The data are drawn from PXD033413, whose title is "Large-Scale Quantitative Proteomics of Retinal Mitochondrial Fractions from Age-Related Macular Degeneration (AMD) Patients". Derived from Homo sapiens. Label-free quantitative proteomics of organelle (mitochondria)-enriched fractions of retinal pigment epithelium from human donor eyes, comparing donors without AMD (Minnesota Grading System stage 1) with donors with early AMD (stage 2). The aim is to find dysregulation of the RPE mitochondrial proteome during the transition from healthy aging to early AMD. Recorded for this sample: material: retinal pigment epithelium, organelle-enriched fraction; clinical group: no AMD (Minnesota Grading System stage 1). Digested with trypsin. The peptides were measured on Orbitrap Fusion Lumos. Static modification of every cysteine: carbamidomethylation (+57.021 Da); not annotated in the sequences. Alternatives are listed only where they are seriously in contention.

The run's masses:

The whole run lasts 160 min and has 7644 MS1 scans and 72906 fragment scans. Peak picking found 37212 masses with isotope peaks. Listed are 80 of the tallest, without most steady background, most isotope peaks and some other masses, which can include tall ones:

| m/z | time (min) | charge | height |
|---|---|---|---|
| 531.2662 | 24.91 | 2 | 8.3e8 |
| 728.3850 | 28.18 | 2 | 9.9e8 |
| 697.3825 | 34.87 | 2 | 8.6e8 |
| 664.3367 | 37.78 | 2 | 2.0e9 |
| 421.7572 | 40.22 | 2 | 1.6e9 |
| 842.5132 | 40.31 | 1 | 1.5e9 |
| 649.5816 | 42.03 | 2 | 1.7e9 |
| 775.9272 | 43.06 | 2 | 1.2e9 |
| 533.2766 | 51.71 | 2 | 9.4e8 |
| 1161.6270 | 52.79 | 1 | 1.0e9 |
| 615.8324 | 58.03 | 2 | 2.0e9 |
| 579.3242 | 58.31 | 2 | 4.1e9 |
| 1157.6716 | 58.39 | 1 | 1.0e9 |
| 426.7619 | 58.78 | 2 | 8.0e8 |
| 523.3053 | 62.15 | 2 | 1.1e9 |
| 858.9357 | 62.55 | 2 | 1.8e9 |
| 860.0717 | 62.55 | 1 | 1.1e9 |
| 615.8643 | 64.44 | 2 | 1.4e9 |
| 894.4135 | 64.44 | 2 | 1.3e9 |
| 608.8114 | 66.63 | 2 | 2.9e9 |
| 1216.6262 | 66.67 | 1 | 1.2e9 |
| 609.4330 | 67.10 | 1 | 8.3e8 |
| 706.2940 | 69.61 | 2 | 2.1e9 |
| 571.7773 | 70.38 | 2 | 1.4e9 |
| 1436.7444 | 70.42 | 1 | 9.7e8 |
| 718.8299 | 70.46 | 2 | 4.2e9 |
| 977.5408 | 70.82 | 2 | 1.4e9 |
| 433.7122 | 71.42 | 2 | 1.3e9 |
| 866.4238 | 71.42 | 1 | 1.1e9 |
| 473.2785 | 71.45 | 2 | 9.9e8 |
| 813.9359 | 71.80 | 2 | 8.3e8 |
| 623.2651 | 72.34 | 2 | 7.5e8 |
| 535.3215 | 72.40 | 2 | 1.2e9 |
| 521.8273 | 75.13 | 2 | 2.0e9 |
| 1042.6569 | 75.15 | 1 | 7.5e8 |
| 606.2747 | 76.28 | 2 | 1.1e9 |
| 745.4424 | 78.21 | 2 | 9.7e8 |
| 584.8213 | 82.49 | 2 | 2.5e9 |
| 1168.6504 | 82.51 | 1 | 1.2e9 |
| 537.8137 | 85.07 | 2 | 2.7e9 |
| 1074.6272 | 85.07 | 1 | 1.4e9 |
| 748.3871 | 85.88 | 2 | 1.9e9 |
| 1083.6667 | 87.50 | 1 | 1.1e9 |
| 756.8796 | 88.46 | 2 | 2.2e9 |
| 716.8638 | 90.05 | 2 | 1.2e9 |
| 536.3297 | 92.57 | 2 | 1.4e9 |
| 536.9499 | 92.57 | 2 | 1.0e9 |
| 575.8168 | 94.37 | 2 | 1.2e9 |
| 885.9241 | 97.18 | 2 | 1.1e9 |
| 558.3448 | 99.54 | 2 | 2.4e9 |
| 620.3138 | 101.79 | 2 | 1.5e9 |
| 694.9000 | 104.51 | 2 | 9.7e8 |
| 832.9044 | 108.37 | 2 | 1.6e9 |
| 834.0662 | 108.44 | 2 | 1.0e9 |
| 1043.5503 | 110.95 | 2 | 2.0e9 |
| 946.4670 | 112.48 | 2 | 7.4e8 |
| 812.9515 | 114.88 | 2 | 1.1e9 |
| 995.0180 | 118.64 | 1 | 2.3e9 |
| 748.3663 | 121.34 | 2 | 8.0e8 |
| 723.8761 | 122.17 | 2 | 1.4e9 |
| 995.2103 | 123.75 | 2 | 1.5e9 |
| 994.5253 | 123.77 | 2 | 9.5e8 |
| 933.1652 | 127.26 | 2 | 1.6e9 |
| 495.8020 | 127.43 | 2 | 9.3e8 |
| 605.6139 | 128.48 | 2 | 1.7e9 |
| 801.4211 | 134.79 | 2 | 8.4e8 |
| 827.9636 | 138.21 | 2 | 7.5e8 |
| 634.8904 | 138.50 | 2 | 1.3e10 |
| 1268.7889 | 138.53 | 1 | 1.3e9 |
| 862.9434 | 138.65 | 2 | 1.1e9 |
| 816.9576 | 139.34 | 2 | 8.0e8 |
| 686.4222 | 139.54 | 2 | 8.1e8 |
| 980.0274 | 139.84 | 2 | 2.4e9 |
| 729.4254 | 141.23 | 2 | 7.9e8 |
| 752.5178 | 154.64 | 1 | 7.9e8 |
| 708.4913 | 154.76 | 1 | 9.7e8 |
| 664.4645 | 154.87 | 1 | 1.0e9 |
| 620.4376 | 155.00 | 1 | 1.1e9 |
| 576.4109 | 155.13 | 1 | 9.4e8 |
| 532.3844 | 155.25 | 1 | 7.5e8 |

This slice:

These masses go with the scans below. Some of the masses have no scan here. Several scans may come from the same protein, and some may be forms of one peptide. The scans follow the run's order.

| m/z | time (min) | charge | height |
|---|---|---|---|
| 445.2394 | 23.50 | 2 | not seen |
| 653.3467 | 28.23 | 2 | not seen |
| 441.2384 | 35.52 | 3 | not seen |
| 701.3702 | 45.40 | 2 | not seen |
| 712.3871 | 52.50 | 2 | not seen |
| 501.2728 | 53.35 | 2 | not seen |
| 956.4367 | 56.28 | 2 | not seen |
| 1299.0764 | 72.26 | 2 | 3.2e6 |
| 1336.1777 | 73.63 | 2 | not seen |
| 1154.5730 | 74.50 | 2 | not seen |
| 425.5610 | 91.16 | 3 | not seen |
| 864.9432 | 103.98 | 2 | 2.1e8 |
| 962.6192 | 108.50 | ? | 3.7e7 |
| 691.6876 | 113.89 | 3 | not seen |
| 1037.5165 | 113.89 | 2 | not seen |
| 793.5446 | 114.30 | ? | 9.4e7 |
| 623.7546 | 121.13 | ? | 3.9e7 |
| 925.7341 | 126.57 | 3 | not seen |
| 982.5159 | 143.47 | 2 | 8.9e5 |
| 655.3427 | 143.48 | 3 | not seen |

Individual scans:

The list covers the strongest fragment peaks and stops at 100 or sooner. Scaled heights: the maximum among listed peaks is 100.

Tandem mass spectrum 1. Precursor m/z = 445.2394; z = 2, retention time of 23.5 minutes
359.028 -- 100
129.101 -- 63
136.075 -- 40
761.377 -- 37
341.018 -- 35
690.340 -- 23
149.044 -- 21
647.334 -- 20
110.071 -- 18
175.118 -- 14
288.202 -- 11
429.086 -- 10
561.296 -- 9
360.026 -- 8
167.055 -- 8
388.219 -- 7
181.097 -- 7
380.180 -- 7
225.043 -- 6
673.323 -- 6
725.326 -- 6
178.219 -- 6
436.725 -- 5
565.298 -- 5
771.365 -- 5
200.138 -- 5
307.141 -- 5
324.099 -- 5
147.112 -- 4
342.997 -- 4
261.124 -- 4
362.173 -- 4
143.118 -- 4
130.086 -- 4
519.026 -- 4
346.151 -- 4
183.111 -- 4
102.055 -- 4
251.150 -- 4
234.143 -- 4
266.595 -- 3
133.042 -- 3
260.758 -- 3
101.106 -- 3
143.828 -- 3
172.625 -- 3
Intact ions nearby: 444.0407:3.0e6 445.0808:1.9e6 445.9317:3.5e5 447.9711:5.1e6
Shortlist:
1. KAEEKER 95%
Explained peaks: {"a1": 101.11, "immonium E": 102.06, "y1": 175.12, "b2-NH3": 183.11, "b2": 200.14, "prec-NH3(2+)": 436.73, "y4": 561.30, "y5": 690.34, "y6": 761.38}

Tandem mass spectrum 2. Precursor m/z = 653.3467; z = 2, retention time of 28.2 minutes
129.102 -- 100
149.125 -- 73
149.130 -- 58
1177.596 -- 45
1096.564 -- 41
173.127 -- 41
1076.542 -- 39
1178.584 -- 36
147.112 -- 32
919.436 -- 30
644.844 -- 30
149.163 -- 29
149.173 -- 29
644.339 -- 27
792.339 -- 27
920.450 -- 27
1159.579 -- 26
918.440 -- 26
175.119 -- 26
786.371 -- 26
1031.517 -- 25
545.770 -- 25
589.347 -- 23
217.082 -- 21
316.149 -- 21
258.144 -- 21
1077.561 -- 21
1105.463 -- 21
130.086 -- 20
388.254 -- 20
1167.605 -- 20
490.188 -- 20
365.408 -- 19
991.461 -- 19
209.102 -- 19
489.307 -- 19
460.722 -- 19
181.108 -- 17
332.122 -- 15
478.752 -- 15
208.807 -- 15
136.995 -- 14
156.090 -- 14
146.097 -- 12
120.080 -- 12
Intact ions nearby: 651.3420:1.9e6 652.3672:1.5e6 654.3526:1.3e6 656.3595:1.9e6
Shortlist:
1. KTDEETLTLQK 99%
Explained peaks: {"y1-H2O": 129.10, "y1-NH3": 130.09, "y1": 147.11, "y2-NH3": 258.14, "y3": 388.25, "y4": 489.31, "prec-H2O(2+)": 644.34, "prec-H2O(2+)+i": 644.84, "b8": 918.44, "b8+i": 919.44, "b9": 1031.52, "y9": 1076.54, "b10": 1159.58, "y10": 1177.60}

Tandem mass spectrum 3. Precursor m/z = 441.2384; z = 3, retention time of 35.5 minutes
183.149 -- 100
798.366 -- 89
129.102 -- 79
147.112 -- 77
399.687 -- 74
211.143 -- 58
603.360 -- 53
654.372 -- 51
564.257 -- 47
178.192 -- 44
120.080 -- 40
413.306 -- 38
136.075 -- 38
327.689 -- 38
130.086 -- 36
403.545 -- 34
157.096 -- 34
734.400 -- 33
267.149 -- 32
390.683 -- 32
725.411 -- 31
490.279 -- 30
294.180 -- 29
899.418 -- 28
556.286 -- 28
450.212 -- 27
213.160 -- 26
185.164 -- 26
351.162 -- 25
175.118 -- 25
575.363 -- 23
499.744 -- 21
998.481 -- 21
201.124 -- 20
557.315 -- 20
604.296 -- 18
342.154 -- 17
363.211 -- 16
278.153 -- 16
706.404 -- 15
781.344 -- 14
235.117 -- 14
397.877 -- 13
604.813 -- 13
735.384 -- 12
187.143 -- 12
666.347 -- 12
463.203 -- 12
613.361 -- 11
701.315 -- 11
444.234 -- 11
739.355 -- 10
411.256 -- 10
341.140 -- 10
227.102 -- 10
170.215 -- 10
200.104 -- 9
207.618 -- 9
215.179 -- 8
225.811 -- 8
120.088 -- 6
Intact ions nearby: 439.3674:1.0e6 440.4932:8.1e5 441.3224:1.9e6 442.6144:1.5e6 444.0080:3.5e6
Shortlist:
1. LPLVTPHTQCR 99%
Explained peaks: {"y1": 175.12, "a2": 183.15, "b2": 211.14, "y5-H2O(2+)": 342.15, "y5(2+)": 351.16, "y6-H2O(2+)": 390.68, "y6(2+)": 399.69, "y10(3+)": 403.55, "int(PLVT)": 411.26, "y7(2+)": 450.21, "y3": 463.20, "y8(2+)": 499.74, "y9(2+)": 556.29, "y4": 564.26, "y10(2+)": 604.81, "y5": 701.32, "y6-NH3": 781.34, "y6": 798.37, "y7": 899.42, "y8": 998.48}

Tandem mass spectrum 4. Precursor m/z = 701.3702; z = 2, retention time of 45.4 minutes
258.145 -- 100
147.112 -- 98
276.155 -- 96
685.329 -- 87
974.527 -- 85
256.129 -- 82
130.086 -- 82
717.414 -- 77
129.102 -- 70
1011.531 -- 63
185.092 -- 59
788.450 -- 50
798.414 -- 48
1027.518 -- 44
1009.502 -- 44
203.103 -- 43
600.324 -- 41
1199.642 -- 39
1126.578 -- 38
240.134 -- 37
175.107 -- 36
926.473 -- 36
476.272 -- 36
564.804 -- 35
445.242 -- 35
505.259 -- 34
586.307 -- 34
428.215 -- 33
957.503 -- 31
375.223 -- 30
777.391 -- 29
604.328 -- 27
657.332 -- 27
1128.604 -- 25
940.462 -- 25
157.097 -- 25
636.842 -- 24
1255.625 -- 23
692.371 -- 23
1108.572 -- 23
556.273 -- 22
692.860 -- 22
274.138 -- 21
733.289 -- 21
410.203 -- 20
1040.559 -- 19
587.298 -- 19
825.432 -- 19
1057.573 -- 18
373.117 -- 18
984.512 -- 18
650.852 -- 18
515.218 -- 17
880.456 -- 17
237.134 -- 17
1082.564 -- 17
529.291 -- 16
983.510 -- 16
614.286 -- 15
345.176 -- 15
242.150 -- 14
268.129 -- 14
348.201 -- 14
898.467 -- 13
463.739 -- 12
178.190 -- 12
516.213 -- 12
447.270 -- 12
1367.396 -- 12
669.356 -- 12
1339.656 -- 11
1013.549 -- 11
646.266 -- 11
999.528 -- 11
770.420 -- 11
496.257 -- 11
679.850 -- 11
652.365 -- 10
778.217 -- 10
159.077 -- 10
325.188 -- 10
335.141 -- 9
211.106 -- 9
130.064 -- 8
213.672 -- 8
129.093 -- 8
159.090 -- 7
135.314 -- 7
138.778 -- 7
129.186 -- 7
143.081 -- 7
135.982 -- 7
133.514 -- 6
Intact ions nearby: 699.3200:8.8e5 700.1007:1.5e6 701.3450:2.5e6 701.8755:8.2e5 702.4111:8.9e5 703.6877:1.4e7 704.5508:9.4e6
Shortlist:
1. SAVEQWLVNVEK 90%
Explained peaks: {"y1-H2O": 129.10, "y1-NH3": 130.09, "y1": 147.11, "b2": 159.08, "immonium W": 159.09, "b3-H2O": 240.13, "b3": 258.15, "y2": 276.16, "y3": 375.22, "int(AVEQ)": 428.22, "prec-H2O(2+)": 692.37, "prec-NH3(2+)": 692.86, "a9": 999.53, "b9-H2O": 1009.50, "b9": 1027.52, "b10-H2O": 1108.57, "b10": 1126.58, "b11": 1255.63}

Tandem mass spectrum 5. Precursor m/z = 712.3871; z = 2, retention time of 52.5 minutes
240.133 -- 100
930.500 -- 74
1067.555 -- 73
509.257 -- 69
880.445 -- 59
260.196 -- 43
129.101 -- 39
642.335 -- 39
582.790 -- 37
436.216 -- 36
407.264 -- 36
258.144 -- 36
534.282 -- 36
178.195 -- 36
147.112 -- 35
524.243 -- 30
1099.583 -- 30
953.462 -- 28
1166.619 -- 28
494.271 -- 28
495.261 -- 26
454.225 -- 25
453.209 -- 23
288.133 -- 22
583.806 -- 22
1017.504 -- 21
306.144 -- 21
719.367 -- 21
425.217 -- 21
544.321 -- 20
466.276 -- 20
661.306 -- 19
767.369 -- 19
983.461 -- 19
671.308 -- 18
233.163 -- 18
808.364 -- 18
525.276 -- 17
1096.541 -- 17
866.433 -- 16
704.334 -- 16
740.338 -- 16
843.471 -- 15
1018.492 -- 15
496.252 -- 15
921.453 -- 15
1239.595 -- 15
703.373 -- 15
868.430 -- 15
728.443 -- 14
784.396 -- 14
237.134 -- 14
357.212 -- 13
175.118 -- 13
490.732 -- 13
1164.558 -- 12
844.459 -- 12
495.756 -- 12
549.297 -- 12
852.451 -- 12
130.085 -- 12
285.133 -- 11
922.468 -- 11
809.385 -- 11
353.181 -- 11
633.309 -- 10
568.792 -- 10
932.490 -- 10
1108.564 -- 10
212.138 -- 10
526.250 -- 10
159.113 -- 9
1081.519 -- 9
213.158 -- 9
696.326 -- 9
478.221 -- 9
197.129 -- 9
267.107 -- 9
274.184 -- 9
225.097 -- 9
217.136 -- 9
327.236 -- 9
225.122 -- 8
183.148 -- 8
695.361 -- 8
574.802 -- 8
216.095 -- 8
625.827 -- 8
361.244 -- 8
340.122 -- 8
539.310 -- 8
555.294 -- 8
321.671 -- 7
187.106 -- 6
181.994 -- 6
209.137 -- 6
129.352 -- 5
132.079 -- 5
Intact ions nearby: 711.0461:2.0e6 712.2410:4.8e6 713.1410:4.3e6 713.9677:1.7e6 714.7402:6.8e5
Shortlist:
1. GSIVHSDALHFIK 99%
Explained peaks: {"y1-H2O": 129.10, "y1-NH3": 130.09, "y1": 147.11, "int(VH-CO)": 209.14, "int(IV)": 213.16, "int(HS)": 225.10, "int(VH)": 237.13, "b3-H2O": 240.13, "b3": 258.14, "y2": 260.20, "int(HF)": 285.13, "int(HSD)": 340.12, "b4": 357.21, "y3": 407.26, "a5": 466.28, "b5": 494.27, "b10(2+)": 509.26, "y9-H2O(2+)": 525.28, "y9(2+)": 534.28, "y4": 544.32, "b11(2+)": 582.79, "b7": 696.33, "prec-H2O(2+)": 703.37, "y6": 728.44, "b8": 767.37, "y7": 843.47, "a9": 852.45, "b9": 880.45, "y8": 930.50, "b10": 1017.50, "y9": 1067.56, "b11": 1164.56, "y10": 1166.62}

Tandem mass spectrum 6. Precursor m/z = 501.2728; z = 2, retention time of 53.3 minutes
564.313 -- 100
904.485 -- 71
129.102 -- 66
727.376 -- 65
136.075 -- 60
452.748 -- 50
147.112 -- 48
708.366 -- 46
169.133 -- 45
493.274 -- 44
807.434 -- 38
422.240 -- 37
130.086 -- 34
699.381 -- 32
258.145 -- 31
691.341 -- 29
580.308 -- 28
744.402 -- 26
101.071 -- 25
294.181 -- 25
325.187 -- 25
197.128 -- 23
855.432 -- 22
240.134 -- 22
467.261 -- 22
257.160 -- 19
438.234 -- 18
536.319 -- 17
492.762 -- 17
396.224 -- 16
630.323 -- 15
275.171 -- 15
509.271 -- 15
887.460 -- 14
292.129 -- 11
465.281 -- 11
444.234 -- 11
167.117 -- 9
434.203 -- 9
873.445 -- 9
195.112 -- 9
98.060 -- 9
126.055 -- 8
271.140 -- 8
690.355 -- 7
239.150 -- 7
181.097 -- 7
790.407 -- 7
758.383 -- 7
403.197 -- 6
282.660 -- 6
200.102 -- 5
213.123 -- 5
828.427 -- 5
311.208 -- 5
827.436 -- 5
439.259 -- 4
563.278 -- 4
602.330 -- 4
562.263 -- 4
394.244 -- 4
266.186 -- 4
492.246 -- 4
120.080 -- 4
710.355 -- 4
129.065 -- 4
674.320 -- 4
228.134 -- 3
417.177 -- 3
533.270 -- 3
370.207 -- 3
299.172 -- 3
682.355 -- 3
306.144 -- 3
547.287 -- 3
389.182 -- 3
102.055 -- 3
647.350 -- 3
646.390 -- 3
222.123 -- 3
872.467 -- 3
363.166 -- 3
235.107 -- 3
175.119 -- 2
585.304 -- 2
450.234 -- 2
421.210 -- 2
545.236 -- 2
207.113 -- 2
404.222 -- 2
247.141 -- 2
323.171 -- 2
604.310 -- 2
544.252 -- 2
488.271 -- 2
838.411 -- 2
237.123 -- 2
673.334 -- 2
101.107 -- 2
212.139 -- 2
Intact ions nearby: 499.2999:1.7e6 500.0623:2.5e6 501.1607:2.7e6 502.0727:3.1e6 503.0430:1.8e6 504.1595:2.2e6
Shortlist: no reliable match

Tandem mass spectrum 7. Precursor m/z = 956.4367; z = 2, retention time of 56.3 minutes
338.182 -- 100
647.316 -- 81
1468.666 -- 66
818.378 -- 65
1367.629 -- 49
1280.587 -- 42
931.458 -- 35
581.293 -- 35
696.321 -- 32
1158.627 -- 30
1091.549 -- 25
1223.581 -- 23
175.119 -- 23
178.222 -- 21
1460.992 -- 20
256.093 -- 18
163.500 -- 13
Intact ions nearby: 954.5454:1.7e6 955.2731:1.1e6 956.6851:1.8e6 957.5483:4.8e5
Shortlist:
1. VDSAATSGYEIGNPPDYR 99%
Explained peaks: {"y1": 175.12, "y2": 338.18, "y5": 647.32, "y7": 818.38, "y8": 931.46, "y10": 1223.58, "y11": 1280.59, "y12": 1367.63, "y13": 1468.67}

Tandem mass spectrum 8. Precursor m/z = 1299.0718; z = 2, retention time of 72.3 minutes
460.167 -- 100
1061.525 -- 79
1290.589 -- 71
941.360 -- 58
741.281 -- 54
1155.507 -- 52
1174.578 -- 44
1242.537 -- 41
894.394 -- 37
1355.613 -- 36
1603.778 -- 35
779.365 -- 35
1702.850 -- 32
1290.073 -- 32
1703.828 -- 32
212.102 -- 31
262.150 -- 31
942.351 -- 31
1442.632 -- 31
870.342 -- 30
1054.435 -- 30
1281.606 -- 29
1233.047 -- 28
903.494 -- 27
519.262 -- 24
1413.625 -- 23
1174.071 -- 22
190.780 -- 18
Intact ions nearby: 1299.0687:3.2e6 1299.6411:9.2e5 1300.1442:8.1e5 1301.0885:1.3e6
Shortlist:
1. TPSELHNDNFSLSTIAEGSHPNDD 90%
Explained peaks: {"int(PN)": 212.10, "y4": 460.17, "y7": 741.28, "b7": 779.37, "b8": 894.39, "y9": 941.36, "y10": 1054.44, "b10": 1155.51, "b11": 1242.54, "prec-H2O(2+)": 1290.07, "b12": 1355.61, "b13": 1442.63}

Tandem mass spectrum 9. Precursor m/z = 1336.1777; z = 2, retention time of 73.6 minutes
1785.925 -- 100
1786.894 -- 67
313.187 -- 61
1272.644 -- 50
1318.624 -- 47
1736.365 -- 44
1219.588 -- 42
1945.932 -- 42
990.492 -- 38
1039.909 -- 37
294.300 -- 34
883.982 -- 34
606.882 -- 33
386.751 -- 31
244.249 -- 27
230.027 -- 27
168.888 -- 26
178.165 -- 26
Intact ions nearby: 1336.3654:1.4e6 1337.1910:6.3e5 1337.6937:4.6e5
Shortlist:
1. IQALQTACPDLQLSAASVGNCPTKK 60%
Explained peaks: {"b3": 313.19, "y9": 990.49, "y12": 1219.59, "y17": 1785.93, "y18": 1945.93}

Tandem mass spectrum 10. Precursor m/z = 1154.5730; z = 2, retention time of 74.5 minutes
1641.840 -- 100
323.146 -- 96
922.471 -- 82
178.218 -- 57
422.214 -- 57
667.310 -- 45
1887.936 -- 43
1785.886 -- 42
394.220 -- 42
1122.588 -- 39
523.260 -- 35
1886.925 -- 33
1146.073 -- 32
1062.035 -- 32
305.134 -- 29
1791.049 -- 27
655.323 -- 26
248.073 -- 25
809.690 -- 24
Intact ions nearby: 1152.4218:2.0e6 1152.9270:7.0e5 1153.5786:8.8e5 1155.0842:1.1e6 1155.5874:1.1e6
Shortlist:
1. GQHVTGSPFQFTVGPLGEGGAHK 90%
Explained peaks: {"b3-H2O": 305.13, "b3": 323.15, "y4-H2O": 394.22, "b4": 422.21, "b5": 523.26, "b7": 667.31, "y10": 922.47, "y21(2+)": 1062.04, "y12": 1122.59, "y16": 1641.84, "y18": 1785.89, "y19": 1886.93, "y19+i": 1887.94}

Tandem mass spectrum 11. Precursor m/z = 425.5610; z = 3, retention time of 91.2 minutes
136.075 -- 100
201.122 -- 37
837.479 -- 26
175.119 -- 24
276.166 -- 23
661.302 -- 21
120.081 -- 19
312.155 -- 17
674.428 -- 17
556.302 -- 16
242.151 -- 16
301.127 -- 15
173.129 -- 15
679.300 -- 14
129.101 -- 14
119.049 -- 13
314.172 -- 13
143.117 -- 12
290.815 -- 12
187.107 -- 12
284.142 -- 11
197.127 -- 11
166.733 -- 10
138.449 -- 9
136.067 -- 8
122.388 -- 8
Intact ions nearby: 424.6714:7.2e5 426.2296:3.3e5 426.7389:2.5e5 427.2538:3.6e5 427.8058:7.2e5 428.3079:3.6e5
Shortlist: not identified

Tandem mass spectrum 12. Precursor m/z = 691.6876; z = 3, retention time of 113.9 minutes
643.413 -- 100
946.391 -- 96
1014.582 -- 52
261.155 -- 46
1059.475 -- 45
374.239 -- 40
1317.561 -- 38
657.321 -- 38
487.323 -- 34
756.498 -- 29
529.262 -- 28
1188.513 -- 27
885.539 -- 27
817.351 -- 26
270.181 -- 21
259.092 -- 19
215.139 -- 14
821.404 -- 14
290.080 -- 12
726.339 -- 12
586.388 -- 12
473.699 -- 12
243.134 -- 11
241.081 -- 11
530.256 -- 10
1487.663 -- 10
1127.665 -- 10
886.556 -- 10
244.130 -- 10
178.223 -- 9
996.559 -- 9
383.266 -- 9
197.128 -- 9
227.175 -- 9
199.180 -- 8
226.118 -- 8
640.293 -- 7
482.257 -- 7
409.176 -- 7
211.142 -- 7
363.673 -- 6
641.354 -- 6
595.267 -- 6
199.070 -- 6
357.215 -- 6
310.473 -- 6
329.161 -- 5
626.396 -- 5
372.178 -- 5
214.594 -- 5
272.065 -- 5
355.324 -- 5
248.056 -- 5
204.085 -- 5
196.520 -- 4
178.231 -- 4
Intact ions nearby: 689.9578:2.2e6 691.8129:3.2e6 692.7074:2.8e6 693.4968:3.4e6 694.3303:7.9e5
Shortlist:
1. KGDEVQCEIEELGVIINK 99%
Explained peaks: {"int(II-CO)": 199.18, "int(EI-CO)": 215.14, "int(II)": 227.18, "int(EE-H2O)": 241.08, "int(EI)": 243.13, "y2-NH3": 244.13, "int(EE)": 259.09, "y2": 261.16, "int(LGV)": 270.18, "int(CE)": 290.08, "b6(2+)": 329.16, "y3-NH3": 357.22, "int(EIE)": 372.18, "y3": 374.24, "int(LGVI)": 383.27, "b7(2+)": 409.18, "b8(2+)": 473.70, "y4": 487.32, "b5": 529.26, "y5": 586.39, "b6-NH3": 640.29, "y6": 643.41, "b6": 657.32, "y7": 756.50, "b7": 817.35, "y8": 885.54, "b8": 946.39, "y9": 1014.58, "b9": 1059.48, "y10": 1127.67, "b10": 1188.51, "b11": 1317.56, "b13": 1487.66}

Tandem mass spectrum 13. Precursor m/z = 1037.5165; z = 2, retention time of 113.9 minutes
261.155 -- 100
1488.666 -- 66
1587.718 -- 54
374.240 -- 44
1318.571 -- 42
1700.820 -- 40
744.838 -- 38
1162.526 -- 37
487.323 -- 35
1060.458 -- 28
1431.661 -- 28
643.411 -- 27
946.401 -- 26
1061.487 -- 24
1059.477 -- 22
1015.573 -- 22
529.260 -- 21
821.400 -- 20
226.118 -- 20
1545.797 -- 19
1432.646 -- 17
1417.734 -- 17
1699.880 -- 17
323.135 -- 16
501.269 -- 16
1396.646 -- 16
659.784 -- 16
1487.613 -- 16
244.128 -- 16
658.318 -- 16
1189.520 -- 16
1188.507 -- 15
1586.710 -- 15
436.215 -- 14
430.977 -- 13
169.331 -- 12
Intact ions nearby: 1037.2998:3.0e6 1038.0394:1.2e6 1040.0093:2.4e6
Shortlist: no confident match

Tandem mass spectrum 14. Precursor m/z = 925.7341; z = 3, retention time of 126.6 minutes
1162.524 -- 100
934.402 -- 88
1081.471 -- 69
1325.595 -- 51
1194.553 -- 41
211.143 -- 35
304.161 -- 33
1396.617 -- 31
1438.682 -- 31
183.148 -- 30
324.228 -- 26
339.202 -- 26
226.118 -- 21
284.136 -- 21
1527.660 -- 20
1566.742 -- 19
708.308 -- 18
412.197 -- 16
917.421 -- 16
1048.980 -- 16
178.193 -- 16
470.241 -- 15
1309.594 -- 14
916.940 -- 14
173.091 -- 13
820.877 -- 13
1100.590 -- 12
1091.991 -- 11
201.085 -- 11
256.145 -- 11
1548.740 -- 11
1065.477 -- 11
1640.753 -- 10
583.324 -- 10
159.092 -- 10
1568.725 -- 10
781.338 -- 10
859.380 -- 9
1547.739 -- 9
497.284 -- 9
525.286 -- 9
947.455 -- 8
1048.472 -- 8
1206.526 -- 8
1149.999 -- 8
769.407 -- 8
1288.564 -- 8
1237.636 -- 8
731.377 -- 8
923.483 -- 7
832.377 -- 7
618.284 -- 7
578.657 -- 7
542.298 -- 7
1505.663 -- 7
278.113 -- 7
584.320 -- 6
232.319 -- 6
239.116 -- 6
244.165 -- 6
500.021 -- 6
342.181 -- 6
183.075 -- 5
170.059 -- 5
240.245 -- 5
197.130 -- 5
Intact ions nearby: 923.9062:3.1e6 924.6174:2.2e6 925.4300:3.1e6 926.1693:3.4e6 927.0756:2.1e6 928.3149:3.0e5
Shortlist:
1. EEEEEKPHMPTEFDFDDEPVTPK 60%
Explained peaks: {"y2": 244.17, "y10": 1162.52, "y11": 1309.59}
Likely co-fragmented peptide: WPQIMIFPEGTCTNR, 2+, precursor 925.44. Ions: b2 284.14, b3 412.20, y6 708.31, b6 769.41, y8 934.40, y9 1081.47, y10 1194.55, y11 1325.60, y12 1438.68, y13 1566.74

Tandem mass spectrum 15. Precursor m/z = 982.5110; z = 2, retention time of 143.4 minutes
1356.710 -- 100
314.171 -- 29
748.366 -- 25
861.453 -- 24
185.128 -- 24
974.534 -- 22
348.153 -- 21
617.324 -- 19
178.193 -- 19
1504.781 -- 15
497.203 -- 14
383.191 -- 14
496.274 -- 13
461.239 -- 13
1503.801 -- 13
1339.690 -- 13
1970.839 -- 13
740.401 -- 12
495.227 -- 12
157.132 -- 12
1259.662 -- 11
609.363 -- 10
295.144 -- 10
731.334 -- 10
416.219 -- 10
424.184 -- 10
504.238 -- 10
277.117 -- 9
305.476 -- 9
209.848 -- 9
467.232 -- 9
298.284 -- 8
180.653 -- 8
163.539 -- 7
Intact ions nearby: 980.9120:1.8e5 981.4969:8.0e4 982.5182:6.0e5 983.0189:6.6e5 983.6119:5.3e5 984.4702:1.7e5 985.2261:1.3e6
Shortlist:
1. IAEFFPDAVLIMLDNQK 99%
Explained peaks: {"a2": 157.13, "b2": 185.13, "int(EF)": 277.12, "int(FF)": 295.14, "b3": 314.17, "int(AEF)": 348.15, "int(PDAV)": 383.19, "int(EFF)": 424.18, "b4": 461.24, "int(PDAVL)": 496.27, "y4": 504.24, "int(PDAVLI)": 609.36, "y5": 617.32, "y6-NH3": 731.33, "y6": 748.37, "y7": 861.45, "y8": 974.53, "y11": 1259.66, "y12-NH3": 1339.69, "y12": 1356.71, "y13": 1503.80}

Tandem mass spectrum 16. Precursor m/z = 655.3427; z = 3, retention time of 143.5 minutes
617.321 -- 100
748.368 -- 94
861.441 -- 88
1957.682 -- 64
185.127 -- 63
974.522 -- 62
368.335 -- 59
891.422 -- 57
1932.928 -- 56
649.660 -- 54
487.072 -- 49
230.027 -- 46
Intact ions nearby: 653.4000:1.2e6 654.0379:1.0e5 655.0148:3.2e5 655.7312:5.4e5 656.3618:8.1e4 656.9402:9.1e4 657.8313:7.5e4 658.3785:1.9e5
Same neutral mass as scan 15, at another charge and at about the same time. Recurring here: scan 15's b2, y5, y6, y7 and y8.
Shortlist:
1. IAEFFPDAVLIMLDNQK 90%
Explained peaks: {"b2": 185.13, "y5": 617.32, "prec-NH3(3+)": 649.66, "y6": 748.37, "y7": 861.44, "b8": 891.42, "y8": 974.52}

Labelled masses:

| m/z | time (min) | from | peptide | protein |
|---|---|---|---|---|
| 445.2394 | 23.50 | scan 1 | KAEEKER | LRRC59 (or a close relative) |
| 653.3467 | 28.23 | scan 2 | KTDEETLTLQK | SCARA3 |
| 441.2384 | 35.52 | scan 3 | LPLVTPHTQCR | PSMC1 |
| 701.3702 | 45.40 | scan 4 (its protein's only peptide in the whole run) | SAVEQWLVNVEK | DNAH14 (rests on one peptide) |
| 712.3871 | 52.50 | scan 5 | GSIVHSDALHFIK | KCTD4 |
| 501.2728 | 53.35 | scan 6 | not assigned | - |
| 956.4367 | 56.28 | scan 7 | VDSAATSGYEIGNPPDYR | ACP1 |
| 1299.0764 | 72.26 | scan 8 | TPSELHNDNFSLSTIAEGSHPNDD | a variant or close relative of CSPG5 |
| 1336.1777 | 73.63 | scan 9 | IQALQTACPDLQLSAASVGNCPTKK (uncertain) | PCM1, if the peptide is right |
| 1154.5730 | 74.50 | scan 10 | GQHVTGSPFQFTVGPLGEGGAHK | FLNB |
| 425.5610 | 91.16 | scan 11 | not assigned | - |
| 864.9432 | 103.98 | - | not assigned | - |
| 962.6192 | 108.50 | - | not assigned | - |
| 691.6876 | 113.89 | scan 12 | KGDEVQCEIEELGVIINK | FAHD2A (or a close relative) |
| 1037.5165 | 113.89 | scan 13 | not assigned | - |
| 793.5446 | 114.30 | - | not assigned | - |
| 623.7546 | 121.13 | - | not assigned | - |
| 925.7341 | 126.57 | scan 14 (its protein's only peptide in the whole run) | EEEEEKPHMPTEFDFDDEPVTPK (uncertain) | PAGR1, if the peptide is right (rests on one peptide) |
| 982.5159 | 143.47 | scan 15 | IAEFFPDAVLIMLDNQK | EMC9 |
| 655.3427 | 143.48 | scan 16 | IAEFFPDAVLIMLDNQK | EMC9 |